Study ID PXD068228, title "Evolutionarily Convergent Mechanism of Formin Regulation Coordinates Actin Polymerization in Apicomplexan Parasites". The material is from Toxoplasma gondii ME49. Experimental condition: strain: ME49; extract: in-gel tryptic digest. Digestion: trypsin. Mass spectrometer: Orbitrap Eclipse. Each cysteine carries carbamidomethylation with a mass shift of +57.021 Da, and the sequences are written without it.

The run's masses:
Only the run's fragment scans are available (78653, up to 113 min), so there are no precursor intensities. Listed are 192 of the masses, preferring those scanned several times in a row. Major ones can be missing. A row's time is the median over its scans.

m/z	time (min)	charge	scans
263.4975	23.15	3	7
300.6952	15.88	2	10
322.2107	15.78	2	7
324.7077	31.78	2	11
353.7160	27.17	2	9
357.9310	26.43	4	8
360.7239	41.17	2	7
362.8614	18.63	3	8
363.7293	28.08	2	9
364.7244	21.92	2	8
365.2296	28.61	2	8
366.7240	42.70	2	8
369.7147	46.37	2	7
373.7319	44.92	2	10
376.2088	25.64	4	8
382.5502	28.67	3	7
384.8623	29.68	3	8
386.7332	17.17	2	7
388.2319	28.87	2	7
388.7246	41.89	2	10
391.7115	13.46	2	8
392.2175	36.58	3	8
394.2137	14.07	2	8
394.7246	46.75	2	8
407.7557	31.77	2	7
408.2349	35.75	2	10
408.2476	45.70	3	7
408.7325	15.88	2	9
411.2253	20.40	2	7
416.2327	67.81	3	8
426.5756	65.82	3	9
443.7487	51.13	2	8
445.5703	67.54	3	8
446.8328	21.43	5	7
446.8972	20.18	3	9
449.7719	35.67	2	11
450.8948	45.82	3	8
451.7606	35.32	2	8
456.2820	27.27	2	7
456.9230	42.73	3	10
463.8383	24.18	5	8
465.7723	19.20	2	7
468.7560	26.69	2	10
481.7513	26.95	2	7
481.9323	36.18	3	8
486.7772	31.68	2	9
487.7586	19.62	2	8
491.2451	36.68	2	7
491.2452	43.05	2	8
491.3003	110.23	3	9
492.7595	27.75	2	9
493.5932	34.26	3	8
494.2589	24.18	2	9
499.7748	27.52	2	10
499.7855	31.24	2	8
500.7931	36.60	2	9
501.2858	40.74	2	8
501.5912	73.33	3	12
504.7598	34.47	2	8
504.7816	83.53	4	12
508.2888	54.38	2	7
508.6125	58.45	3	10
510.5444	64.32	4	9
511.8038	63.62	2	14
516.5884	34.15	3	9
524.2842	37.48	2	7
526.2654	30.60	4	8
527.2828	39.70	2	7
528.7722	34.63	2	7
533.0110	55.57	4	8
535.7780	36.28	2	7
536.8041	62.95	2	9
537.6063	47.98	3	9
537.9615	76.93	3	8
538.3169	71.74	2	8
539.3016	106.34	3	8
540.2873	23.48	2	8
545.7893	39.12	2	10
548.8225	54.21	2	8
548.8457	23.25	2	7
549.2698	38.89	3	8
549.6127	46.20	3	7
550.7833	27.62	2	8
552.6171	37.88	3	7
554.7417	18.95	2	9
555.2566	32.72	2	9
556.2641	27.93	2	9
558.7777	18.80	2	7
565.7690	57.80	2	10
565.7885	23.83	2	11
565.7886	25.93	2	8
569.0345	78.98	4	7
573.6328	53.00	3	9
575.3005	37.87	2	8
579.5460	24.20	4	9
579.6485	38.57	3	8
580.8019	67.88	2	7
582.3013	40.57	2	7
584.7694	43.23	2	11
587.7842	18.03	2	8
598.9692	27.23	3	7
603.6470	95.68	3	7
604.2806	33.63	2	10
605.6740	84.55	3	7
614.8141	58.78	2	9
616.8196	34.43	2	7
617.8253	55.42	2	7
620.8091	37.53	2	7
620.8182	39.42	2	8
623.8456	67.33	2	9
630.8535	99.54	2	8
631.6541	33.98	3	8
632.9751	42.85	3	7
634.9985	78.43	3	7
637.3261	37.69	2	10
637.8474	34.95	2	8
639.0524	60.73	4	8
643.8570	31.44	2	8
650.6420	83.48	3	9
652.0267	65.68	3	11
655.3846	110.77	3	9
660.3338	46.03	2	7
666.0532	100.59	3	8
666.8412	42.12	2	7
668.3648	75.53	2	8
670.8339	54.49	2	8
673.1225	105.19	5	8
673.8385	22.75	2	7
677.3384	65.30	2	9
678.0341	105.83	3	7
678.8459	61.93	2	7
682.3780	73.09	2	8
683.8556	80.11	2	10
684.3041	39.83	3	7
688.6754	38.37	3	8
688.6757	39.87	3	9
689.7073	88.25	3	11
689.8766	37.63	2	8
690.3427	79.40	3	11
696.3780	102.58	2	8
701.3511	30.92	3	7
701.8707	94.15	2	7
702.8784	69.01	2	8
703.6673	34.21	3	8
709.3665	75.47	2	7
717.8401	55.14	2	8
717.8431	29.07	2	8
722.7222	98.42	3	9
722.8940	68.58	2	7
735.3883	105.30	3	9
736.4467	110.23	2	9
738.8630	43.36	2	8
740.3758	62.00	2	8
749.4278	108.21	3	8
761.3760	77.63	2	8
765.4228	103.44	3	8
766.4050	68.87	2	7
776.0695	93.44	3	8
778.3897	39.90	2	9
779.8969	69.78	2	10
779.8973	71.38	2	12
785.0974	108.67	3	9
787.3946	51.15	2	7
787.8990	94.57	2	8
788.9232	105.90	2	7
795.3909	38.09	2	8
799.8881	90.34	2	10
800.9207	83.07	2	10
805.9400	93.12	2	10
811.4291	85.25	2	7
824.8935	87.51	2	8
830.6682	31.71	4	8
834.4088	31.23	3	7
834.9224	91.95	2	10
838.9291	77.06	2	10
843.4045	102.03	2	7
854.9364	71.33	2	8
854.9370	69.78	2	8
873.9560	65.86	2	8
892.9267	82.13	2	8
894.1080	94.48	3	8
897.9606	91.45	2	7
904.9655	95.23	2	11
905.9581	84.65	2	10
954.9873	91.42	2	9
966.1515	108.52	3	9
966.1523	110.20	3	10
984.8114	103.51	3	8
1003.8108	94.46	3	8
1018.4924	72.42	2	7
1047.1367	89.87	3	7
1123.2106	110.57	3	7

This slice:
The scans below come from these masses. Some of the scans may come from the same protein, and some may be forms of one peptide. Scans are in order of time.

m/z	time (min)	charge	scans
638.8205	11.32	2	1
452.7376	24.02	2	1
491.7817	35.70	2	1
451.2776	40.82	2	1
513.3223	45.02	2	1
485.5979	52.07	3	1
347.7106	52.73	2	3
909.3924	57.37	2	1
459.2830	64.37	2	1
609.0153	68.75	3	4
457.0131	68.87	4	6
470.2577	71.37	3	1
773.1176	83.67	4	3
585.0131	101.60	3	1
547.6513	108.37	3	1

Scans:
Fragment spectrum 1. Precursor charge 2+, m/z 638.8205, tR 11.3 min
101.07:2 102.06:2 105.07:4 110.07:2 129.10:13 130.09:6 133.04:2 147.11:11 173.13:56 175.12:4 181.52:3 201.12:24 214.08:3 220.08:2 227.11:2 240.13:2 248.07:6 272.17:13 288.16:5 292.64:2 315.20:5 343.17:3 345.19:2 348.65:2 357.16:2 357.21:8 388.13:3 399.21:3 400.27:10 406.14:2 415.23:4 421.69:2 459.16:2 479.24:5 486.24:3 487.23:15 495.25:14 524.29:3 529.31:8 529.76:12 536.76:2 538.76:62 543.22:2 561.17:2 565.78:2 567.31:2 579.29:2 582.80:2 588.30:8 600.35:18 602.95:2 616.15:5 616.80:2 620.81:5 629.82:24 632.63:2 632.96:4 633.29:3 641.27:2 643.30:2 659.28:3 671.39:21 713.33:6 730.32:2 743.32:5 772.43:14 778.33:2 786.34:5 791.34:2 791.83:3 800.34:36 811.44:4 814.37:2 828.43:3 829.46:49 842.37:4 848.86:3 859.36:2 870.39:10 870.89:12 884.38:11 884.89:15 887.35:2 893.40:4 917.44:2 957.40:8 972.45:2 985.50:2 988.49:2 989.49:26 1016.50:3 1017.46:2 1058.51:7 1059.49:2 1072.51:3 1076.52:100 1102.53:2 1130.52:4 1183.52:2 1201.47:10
What each peak is: y1 175.12, y2 272.17, y3 400.27, y4 529.31, y5 600.35, y6 671.39, y7 772.43, y8 829.46, y8++ 415.23, y9 989.49, y9++ 495.25, y10 1076.52, y10++ 538.76, y11++ 588.30, b2 201.12, b3 288.16, b11 1102.53, y8-H2O 811.44, y9-H2O++ 486.24, y10-H2O 1058.51, y10-NH3 1059.49, y10-H2O++ 529.76, y11-H2O++ 579.29, b7-H2O 659.28, b8-H2O 730.32, b9-H2O 859.36, a2 173.13, parent-H2O++ 629.82, internal-SC-CO 220.08, internal-SC 248.07, internal-SCGT 406.14, E immonium 102.06, C(cam) immonium 133.04
ID: TVSCGTAAEKPR [very strong, 99%]
Source protein: RRP12 HEAT domain-containing protein (TGME49_202980, S8GNM8)

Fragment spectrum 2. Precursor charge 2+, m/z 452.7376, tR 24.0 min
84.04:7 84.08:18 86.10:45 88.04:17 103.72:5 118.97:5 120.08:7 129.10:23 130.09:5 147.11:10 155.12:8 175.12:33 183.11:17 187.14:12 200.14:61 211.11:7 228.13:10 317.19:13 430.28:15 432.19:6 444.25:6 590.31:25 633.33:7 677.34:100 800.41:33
What each peak is: y1 175.12, y3 317.19, y4 430.28, y5 590.31, y6 677.34, b2 228.13, b2-NH3 211.11, a2 200.14, internal-SCLA 432.19, L/I immonium 86.10
ID: NLSCLAAR [very strong, 99%]
Source protein: RRP12 HEAT domain-containing protein (TGME49_202980, S8GNM8)

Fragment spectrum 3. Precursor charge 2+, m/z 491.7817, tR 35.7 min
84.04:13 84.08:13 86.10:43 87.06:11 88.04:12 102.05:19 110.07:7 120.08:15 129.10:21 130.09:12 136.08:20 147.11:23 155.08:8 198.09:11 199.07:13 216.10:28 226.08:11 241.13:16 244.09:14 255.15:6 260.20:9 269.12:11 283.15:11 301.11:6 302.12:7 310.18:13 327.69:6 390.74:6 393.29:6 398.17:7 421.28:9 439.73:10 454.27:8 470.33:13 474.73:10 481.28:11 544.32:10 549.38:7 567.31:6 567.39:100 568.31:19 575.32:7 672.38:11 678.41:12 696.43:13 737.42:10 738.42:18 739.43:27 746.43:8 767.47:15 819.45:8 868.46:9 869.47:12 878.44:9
What each peak is: y1 147.11, y2 260.20, y4 470.33, y5 567.39, y6 696.43, y7 767.47, b3 216.10, y1-H2O 129.10, y1-NH3 130.09, y6-H2O 678.41, y9-H2O++ 454.27, b3-H2O 198.09, b4-H2O 269.12, b5-H2O 398.17, a2 87.06, internal-PPLL 421.28, E-H2O immonium 84.04, K-NH3 immonium 84.08, L/I immonium 86.10, E immonium 102.05
ID: GGTAEPPLLK [very strong, 99%]
Source protein: RRP12 HEAT domain-containing protein (TGME49_202980, S8GNM8)

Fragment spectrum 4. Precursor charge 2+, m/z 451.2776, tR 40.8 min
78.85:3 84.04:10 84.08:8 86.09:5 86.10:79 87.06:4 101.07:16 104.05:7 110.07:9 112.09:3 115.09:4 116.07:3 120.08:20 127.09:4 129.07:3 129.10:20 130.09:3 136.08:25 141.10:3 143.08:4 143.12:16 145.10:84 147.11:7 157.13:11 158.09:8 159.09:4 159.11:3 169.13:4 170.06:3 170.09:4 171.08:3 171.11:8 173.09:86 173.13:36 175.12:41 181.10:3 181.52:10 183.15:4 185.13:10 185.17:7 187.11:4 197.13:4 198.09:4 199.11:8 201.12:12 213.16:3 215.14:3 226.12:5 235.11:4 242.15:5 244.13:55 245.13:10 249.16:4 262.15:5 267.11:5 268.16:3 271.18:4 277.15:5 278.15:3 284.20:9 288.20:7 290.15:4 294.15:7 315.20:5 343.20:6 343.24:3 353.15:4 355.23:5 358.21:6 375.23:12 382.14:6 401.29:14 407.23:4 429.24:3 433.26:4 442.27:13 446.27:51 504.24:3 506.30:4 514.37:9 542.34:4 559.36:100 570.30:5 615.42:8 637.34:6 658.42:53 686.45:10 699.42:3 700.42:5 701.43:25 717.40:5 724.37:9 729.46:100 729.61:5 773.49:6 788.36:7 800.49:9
What each peak is: y1 175.12, y2 262.15, y3 375.23, y4 446.27, y5 559.36, y6 658.42, y7 729.46, y8 800.49, b2 173.09, b3 244.13, b4 343.20, y1-NH3 158.09, y2-NH3 245.13, y3-NH3 358.21, y4-NH3 429.24, y5-H2O++ 271.18, b3-H2O 226.12, a2 145.10, a4 315.20, parent-H2O++ 442.27, internal-AA-CO 115.09, internal-AA 143.08, internal-AV-CO 143.12, internal-LA-CO 157.13, internal-AV 171.11, internal-LS-CO 173.13, internal-LA 185.13, internal-VL-CO 185.17, internal-LS 201.12, internal-VL 213.16, internal-AAV 242.15, internal-AVL 284.20, internal-AAVL 355.23, L/I immonium 86.10, R-NH3 immonium 112.09
ID: TAAVLALSR [very strong, 99%]
Source protein: RRP12 HEAT domain-containing protein (TGME49_202980, S8GNM8)

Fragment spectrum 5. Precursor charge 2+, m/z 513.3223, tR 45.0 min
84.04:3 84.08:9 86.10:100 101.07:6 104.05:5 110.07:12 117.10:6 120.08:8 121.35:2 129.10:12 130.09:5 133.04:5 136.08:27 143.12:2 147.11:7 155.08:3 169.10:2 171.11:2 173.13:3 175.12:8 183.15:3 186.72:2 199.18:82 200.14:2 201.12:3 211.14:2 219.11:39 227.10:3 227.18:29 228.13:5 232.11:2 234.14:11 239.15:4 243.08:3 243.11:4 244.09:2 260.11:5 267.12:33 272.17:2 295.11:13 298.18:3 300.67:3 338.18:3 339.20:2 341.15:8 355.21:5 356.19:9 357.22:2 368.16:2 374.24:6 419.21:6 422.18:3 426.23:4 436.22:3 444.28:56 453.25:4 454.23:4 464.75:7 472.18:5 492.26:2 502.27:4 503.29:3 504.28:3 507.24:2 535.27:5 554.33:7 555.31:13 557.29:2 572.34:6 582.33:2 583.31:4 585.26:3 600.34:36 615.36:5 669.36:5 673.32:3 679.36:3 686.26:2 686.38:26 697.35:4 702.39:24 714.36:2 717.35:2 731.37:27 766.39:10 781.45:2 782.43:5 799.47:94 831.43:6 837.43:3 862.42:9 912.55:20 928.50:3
What each peak is: y1 147.11, y2 234.14, y4 444.28, y5 572.34, y6 686.38, y7 799.47, y8 912.55, b2 227.18, y1-H2O 129.10, y1-NH3 130.09, y5-H2O 554.33, y5-NH3 555.31, y6-NH3 669.36, y7-NH3 782.43, a2 199.18, internal-LS-CO 173.13, internal-PL-CO 183.15, internal-LN-CO 200.14, internal-LS 201.12, internal-PL 211.14, internal-LN 228.13, internal-NQ 243.11, internal-PLS 298.18, internal-QPL 339.20, internal-LNQ 356.19, internal-LNQP 453.25, Q-NH3 immonium 84.04, K-NH3 immonium 84.08, L/I immonium 86.10, Q immonium 101.07
ID: IILNQPLSK [very strong, 99%]
Source protein: RRP12 HEAT domain-containing protein (TGME49_202980, S8GNM8)
Likely co-fragmented peptide: YMMPENLK, 2+, precursor 513.24. Ions: b2 295.11, y3 374.24, y4 503.29, y5 600.34, y6 731.37, y7 862.42

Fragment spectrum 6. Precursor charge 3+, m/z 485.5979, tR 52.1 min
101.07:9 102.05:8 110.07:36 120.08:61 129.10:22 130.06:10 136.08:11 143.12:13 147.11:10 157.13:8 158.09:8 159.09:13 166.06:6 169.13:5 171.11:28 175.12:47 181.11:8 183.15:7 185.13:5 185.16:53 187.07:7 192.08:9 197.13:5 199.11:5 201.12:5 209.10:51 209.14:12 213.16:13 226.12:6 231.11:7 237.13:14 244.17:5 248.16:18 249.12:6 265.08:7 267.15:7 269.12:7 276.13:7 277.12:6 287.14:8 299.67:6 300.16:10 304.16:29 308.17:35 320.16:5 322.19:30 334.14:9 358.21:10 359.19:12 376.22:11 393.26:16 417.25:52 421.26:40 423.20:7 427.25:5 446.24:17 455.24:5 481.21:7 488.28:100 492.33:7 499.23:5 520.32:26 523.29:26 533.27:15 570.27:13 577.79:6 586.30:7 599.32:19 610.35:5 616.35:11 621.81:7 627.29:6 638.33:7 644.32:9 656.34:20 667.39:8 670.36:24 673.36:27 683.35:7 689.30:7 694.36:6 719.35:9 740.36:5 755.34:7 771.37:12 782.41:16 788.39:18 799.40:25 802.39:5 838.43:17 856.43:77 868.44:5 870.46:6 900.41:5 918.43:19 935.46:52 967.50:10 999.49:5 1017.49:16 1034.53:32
What each peak is: y1 175.12, y2 304.16, y3 417.25, y4 488.28, y5 616.35, y6 673.36, y7 788.39, y8 935.46, y9 1034.53, y10++ 586.30, y11++ 621.81, b2 213.16, b4 421.26, b5 520.32, b6 667.39, b9 967.50, y1-NH3 158.09, y2-NH3 287.14, y5-NH3 599.32, y5-H2O++ 299.67, y6-NH3 656.34, y7-NH3 771.37, y8-NH3 918.43, y9-NH3 1017.49, y10-NH3++ 577.79, a2 185.16, a4 393.26, a5 492.33, internal-IA-CO 157.13, internal-AH-CO 181.11, internal-IA 185.13, internal-AH 209.10, internal-HV-CO 209.14, internal-HV 237.13, internal-AHV 308.17, internal-IAH 322.19, internal-HVFD 499.23, Q immonium 101.07, E immonium 102.05, H immonium 110.07, F immonium 120.08
ID: VIAHVFDGQALER [very strong, 99%]
Source protein: RRP12 HEAT domain-containing protein (TGME49_202980, S8GNM8)

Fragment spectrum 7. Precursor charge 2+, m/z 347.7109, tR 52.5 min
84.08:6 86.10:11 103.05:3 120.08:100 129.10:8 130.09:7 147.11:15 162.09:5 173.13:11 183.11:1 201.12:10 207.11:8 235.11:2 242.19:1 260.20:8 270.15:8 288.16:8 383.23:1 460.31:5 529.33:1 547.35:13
What each peak is: -
ID: unidentified

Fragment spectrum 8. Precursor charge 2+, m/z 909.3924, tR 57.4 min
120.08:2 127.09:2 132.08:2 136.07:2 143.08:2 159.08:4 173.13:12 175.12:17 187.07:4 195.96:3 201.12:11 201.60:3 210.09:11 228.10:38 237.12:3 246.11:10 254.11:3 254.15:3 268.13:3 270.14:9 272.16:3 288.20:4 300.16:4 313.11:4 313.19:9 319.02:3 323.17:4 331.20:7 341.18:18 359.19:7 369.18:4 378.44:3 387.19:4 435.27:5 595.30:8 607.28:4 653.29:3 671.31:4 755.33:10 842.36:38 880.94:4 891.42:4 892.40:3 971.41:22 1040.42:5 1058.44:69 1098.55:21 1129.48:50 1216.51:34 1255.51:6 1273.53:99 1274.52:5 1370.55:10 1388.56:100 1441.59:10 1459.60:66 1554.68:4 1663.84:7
What each peak is: y1 175.12, y2 288.20, y3 435.27, y4 595.30, y5 755.33, y6 842.36, y7 971.41, y8 1058.44, y9 1129.48, y10 1216.51, y11 1273.53, y12 1388.56, y13 1459.60, b2 159.08, b3 246.11, b4 359.19, y8-H2O 1040.42, y11-H2O 1255.51, y12-H2O 1370.55, y13-H2O 1441.59, y14-H2O 1554.68, b3-H2O 228.10, b4-H2O 341.18, b8-H2O 671.31, a4 331.20, internal-SL-CO 173.13, internal-AD 187.07, internal-SL 201.12, internal-SLA-H2O 254.15, internal-SLA 272.16, internal-LAD 300.16, internal-SLAD 387.19, F immonium 120.08
ID: ASSLADGSASESCCFLR [very strong, 99%]
Source protein: RRP12 HEAT domain-containing protein (TGME49_202980, S8GNM8)

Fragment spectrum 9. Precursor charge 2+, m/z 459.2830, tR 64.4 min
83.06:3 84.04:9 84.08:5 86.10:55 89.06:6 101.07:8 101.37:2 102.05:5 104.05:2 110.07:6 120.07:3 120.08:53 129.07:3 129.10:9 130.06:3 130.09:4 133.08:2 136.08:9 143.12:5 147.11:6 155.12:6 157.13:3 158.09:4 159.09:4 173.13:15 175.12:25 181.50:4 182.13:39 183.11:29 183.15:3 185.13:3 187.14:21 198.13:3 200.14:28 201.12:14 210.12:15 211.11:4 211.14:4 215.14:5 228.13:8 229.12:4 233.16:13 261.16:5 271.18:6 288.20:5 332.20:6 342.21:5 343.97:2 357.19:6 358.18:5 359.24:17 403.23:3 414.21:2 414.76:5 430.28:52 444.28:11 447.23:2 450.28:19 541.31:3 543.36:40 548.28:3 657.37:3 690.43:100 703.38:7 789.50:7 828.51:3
What each peak is: y1 175.12, y2 288.20, y3 359.24, y4 430.28, y5 543.36, y6 690.43, y7 789.50, b2 228.13, y1-NH3 158.09, y2-NH3 271.18, y3-NH3 342.21, b2-H2O 210.12, b2-NH3 211.11, b3-H2O 357.19, b3-NH3 358.18, b5-H2O 541.31, a1 101.07, a2 200.14, parent-H2O++ 450.28, internal-LA-CO 157.13, internal-LA 185.13, internal-FL-CO 233.16, internal-FL 261.16, internal-FLA 332.20, internal-FLAA 403.23, Q-NH3 immonium 84.04, L/I immonium 86.10, F immonium 120.08
ID: QVFLAALR [very strong, 99%]
Source protein: RRP12 HEAT domain-containing protein (TGME49_202980, S8GNM8)

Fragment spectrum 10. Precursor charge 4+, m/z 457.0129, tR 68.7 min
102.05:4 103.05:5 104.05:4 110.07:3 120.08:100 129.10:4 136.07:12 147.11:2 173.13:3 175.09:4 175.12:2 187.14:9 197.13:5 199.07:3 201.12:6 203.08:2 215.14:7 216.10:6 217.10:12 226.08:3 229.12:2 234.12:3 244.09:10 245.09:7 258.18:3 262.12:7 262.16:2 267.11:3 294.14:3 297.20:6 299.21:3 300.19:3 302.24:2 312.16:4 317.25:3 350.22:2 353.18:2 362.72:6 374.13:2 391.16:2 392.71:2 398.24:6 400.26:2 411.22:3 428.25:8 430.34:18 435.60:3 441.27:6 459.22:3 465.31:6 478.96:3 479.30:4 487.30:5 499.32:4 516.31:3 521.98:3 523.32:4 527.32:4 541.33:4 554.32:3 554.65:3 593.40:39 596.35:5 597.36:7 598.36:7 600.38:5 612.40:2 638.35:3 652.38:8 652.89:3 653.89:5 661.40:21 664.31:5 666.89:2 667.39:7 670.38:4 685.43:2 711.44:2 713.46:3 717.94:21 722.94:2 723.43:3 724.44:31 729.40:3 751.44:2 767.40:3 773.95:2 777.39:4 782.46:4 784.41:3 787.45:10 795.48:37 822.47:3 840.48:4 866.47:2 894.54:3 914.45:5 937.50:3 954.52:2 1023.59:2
What each peak is: y1 175.12, y12++ 717.94, y12+++ 478.96, y13++ 782.46, y13+++ 521.98, b3 262.12, b4 391.16, y3-H2O 441.27, y13-NH3++ 773.95, a3 234.12, internal-GGE-H2O 226.08, internal-GGE 244.09, E immonium 102.05, H immonium 110.07, F immonium 120.08, y12+++ iso1 479.30
ID: FGGEFVLPGHILVRQR [weak, 60%]
Source protein: Ribosomal protein RPL27 (RPL27, A0A125YP57), if the peptide is right

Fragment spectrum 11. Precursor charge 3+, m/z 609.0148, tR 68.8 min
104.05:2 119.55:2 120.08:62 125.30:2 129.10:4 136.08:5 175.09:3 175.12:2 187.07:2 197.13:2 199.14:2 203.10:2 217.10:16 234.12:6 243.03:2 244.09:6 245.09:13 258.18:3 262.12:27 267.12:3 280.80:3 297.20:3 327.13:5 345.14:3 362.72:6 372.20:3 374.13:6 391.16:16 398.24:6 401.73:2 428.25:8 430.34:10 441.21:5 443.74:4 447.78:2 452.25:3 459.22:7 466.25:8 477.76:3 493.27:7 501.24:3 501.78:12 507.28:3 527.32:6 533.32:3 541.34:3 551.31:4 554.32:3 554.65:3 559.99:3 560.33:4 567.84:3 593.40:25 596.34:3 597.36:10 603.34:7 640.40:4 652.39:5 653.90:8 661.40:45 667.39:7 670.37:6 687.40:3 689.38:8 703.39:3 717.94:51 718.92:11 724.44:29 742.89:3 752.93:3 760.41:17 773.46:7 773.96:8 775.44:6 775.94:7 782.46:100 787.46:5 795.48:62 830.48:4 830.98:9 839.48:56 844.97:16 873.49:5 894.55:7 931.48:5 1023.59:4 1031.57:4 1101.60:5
What each peak is: y1 175.12, y12++ 717.94, y13++ 782.46, y15++ 839.48, y15+++ 559.99, b3 262.12, b4 391.16, y13-H2O++ 773.46, y13-NH3++ 773.96, y15-H2O++ 830.48, y15-NH3++ 830.98, b14-H2O++ 752.93, a3 234.12, parent-NH3+++ 603.34, internal-GE 187.07, internal-GGE 244.09, F immonium 120.08, y15+++ iso1 560.33
ID: FGGEFVLPGHILVRQR [moderate, 80%]
Source protein: Ribosomal protein RPL27 (RPL27, A0A125YP57), if the peptide is right

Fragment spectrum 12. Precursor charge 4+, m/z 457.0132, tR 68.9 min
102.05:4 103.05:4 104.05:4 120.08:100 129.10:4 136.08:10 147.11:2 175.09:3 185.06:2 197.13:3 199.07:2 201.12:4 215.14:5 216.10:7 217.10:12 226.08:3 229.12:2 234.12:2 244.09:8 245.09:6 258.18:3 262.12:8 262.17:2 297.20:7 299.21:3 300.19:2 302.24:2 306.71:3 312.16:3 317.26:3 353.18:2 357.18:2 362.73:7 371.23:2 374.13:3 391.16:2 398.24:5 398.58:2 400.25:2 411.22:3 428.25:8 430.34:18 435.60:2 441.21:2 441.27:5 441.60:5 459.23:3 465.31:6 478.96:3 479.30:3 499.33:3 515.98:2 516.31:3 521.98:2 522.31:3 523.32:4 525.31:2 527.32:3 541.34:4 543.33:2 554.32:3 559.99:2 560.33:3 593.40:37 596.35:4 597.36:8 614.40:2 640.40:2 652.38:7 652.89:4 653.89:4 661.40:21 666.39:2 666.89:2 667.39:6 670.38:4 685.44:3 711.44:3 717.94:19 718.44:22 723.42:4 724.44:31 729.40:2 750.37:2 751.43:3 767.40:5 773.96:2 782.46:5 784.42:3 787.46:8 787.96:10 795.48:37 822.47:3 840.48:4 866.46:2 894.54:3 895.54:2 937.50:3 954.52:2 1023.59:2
What each peak is: y12++ 717.94, y12+++ 478.96, y13++ 782.46, y13+++ 521.98, y15+++ 559.99, b3 262.12, b4 391.16, y3-H2O 441.27, y13-NH3++ 773.96, a3 234.12, internal-GGE-H2O 226.08, internal-GGE 244.09, E immonium 102.05, F immonium 120.08, y12+++ iso1 479.30, y13+++ iso1 522.31, y15+++ iso1 560.33, y12++ iso1 718.44
ID: FGGEFVLPGHILVRQR [weak, 55%]
Source protein: Ribosomal protein RPL27 (RPL27, A0A125YP57), if the peptide is right

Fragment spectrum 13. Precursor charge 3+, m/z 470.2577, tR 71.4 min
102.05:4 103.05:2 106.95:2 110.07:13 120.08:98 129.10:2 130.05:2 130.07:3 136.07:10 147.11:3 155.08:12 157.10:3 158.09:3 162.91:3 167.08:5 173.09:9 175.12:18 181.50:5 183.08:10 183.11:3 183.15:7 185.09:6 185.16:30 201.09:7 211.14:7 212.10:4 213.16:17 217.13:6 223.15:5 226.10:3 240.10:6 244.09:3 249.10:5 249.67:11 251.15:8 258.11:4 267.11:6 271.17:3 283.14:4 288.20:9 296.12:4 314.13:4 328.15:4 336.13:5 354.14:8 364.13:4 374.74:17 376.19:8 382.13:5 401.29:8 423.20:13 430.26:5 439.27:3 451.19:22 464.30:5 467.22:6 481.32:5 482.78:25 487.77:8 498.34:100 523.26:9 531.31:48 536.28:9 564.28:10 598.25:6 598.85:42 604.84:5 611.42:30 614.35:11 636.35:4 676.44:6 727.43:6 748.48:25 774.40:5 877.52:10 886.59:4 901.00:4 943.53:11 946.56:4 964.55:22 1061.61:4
What each peak is: y1 175.12, y2 288.20, y3 401.29, y4 498.34, y4++ 249.67, y5 611.42, y6 748.48, y6++ 374.74, y7 877.52, y7++ 439.27, y8 964.55, y8++ 482.78, y9 1061.61, y9++ 531.31, y10++ 604.84, b2 201.09, y1-NH3 158.09, y2-NH3 271.17, y4-NH3 481.32, y7-H2O++ 430.26, b2-H2O 183.08, a1 102.05, a2 173.09, internal-PS-CO 157.10, internal-PS-H2O 167.08, internal-LP-CO 183.15, internal-PS 185.09, internal-LP 211.14, internal-HL-CO 223.15, internal-EH-H2O 249.10, internal-HL 251.15, internal-EH 267.11, internal-PSE-H2O 296.12, internal-PSE 314.13, internal-SEH-H2O 336.13, internal-SEH 354.14, internal-PSEH 451.19, internal-SEHL 467.22, internal-PSEHL 564.28, H immonium 110.07, F immonium 120.08
ID: EAFPSEHLPLLR [very strong, 99%]
Source protein: RRP12 HEAT domain-containing protein (TGME49_202980, S8GNM8)

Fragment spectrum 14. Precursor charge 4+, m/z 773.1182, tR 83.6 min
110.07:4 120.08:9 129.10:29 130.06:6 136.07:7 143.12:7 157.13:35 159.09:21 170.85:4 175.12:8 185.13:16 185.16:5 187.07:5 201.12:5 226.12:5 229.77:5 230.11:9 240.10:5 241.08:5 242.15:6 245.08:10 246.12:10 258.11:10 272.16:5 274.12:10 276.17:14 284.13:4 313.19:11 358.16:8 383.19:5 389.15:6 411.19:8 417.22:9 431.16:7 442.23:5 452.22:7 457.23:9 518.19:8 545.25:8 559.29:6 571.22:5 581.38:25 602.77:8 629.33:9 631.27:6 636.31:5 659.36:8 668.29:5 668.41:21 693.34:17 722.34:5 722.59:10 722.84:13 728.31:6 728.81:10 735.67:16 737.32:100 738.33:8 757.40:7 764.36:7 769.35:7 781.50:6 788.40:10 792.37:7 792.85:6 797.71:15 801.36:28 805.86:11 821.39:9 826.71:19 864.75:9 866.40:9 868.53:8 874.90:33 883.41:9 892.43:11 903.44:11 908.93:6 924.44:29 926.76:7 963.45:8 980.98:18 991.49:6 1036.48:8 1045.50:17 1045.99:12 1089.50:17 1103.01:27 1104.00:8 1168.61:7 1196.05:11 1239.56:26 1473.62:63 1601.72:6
What each peak is: y1 175.12, y4 417.22, y6 659.36, y7 788.40, y8 903.44, y8++ 452.22, y10 1089.50, y10++ 545.25, y11++ 602.77, y14 1473.62, y14++ 737.32, y15 1601.72, y15++ 801.36, y16++ 874.90, y17++ 924.44, y18++ 980.98, y19++ 1045.50, y20++ 1103.01, y20+++ 735.67, y21++ 1196.05, y21+++ 797.71, y22++ 1239.56, y22+++ 826.71, y24+++ 883.41, b2 185.13, b3 313.19, b4 442.23, y14-H2O++ 728.31, y14-NH3++ 728.81, y15-H2O++ 792.37, y15-NH3++ 792.85, y19-H2O++ 1036.48, a2 157.13, internal-EG 187.07, internal-LS 201.12, internal-QE-CO 230.11, internal-QE-H2O 240.10, internal-LQ 242.15, internal-DE 245.08, internal-SW-CO 246.12, internal-QE 258.11, internal-SW 274.12, internal-FK 276.17, internal-DEL 358.16, internal-SWD 389.15, internal-WDE 431.16, internal-DELV 457.23, internal-SWDE 518.19, F immonium 120.08, W immonium 159.09
ID: ALQEGLSWDELVFKPGDDGEDENKNAGR [very strong, 99%]
Source protein: RRP12 HEAT domain-containing protein (TGME49_202980, S8GNM8)
Likely co-fragmented peptide: QQQM(+15.99)AGGQHNFGGLGTWAGGVVAQGLSGM(+15.99)GR, 4+, precursor 773.12. Ions: y6 636.31, y7 693.34, y8 821.39, y9 892.43

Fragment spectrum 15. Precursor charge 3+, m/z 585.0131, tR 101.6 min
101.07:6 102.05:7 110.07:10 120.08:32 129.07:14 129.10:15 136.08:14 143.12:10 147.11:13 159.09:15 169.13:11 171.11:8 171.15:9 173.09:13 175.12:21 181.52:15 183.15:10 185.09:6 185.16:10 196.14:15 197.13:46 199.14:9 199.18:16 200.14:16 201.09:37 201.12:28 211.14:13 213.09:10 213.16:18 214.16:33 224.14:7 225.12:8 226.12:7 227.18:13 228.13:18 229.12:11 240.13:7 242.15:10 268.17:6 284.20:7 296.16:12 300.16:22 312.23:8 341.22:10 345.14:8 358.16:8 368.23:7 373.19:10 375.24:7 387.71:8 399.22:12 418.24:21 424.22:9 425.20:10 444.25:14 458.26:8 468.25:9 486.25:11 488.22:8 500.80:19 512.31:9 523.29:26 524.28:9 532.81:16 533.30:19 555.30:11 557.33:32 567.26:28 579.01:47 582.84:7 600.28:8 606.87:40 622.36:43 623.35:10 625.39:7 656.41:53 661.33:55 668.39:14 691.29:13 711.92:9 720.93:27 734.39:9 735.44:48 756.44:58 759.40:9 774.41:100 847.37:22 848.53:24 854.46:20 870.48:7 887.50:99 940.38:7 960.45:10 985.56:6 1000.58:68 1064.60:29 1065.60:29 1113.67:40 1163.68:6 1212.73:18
What each peak is: y1 147.11, y3 418.24, y5 661.33, y6 774.41, y6++ 387.71, y7 887.50, y7++ 444.25, y8 1000.58, y8++ 500.80, y9 1113.67, y9++ 557.33, y10 1212.73, y10++ 606.87, y11++ 656.41, y12++ 720.93, y13++ 756.44, b2 242.15, y1-H2O 129.10, y7-NH3 870.48, y12-H2O++ 711.92, b2-H2O 224.14, b2-NH3 225.12, b3-NH3 296.16, b4-H2O 424.22, b4-NH3 425.20, b5-H2O 523.29, b6-H2O 622.36, b7-H2O 735.44, b8-H2O 848.53, a1 101.07, a2 214.16, parent-H2O+++ 579.01, internal-VV-CO 171.15, internal-AE-CO 173.09, internal-VL-CO 185.16, internal-VV 199.14, internal-LL-CO 199.18, internal-AE 201.09, internal-EV-CO 201.12, internal-VL 213.16, internal-LL 227.18, internal-EV 229.12, internal-AEV 300.16, internal-VVL 312.23, internal-AEVV 399.22, E immonium 102.05
ID: QIAEVVLLLLQDRDK [very strong, 99%]
Source protein: RRP12 HEAT domain-containing protein (TGME49_202980, S8GNM8)

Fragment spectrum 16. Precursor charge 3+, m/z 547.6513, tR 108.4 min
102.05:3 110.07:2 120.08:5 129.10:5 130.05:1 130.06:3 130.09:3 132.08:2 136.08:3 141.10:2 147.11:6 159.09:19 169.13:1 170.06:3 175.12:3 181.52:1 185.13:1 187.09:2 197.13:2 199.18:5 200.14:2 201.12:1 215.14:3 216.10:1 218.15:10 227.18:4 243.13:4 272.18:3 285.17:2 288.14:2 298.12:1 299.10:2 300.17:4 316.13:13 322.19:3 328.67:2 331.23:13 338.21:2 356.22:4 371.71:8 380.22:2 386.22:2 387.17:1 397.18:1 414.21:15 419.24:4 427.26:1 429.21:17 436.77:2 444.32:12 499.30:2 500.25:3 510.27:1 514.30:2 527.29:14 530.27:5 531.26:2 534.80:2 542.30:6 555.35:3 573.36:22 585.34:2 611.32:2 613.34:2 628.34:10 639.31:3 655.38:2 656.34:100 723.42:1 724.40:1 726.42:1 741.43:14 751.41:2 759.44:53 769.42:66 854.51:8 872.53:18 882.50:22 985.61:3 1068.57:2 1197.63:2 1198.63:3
What each peak is: y1 147.11, y2 218.15, y3 331.23, y4 444.32, y5 573.36, y6 759.44, y6++ 380.22, y7 872.53, y7++ 436.77, y8 985.61, b2 285.17, b3 414.21, b4 527.29, b5 656.34, b5++ 328.67, b6 769.42, b7 882.50, b8++ 534.80, b9 1197.63, y1-H2O 129.10, y1-NH3 130.09, y2-H2O 200.14, y2-NH3 201.12, y5-H2O 555.35, y6-H2O 741.43, y6-NH3++ 371.71, y7-H2O 854.51, b3-NH3 397.18, b4-NH3 510.27, b5-NH3 639.31, b6-H2O 751.41, a3 386.22, a4 499.30, a5 628.34, internal-LA 185.13, internal-IL-CO 199.18, internal-EL-CO 215.14, internal-IL 227.18, internal-EL 243.13, internal-LW-CO 272.18, internal-WE-CO 288.14, internal-LW 300.17, internal-WE 316.13, internal-LEI-H2O 338.21, internal-LEI 356.22, internal-EILA 427.26, internal-LWE 429.21, internal-EILW 542.30, E immonium 102.05, W immonium 159.09, b9 iso1 1198.63
ID: RQELEILWEILAK [very strong, 99%]
Source protein: RRP12 HEAT domain-containing protein (TGME49_202980, S8GNM8)

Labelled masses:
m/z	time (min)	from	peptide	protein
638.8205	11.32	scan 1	TVSCGTAAEKPR	RRP12 HEAT domain-containing protein (S8GNM8)
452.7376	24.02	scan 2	NLSCLAAR	RRP12 HEAT domain-containing protein (S8GNM8)
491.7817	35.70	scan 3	GGTAEPPLLK	RRP12 HEAT domain-containing protein (S8GNM8)
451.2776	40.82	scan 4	TAAVLALSR	RRP12 HEAT domain-containing protein (S8GNM8)
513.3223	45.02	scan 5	IILNQPLSK	RRP12 HEAT domain-containing protein (S8GNM8)
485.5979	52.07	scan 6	VIAHVFDGQALER	RRP12 HEAT domain-containing protein (S8GNM8)
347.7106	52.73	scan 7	unknown	-
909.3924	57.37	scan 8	ASSLADGSASESCCFLR	RRP12 HEAT domain-containing protein (S8GNM8)
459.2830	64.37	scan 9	QVFLAALR	RRP12 HEAT domain-containing protein (S8GNM8)
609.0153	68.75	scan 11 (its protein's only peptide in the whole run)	FGGEFVLPGHILVRQR (uncertain)	RPL27, if the peptide is right (rests on one peptide)
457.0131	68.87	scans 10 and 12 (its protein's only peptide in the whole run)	FGGEFVLPGHILVRQR (uncertain)	RPL27, if the peptide is right (rests on one peptide)
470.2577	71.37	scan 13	EAFPSEHLPLLR	RRP12 HEAT domain-containing protein (S8GNM8)
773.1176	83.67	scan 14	ALQEGLSWDELVFKPGDDGEDENKNAGR	RRP12 HEAT domain-containing protein (S8GNM8)
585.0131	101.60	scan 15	QIAEVVLLLLQDRDK	RRP12 HEAT domain-containing protein (S8GNM8)
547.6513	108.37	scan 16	RQELEILWEILAK	RRP12 HEAT domain-containing protein (S8GNM8)

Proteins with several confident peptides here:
- Scans 1, 2, 3, 4, 5, 6, 8, 9, 13, 14, 15 and 16: 12 peptides of RRP12 HEAT domain-containing protein (TGME49_202980, S8GNM8). These scans cover residues 1277-1306, 1309-1320, 1420-1438, 1454-1476, 1480-1492, 1531-1542, 1561-1588, 1719-1727 and 1812-1819 of its 1915 residues.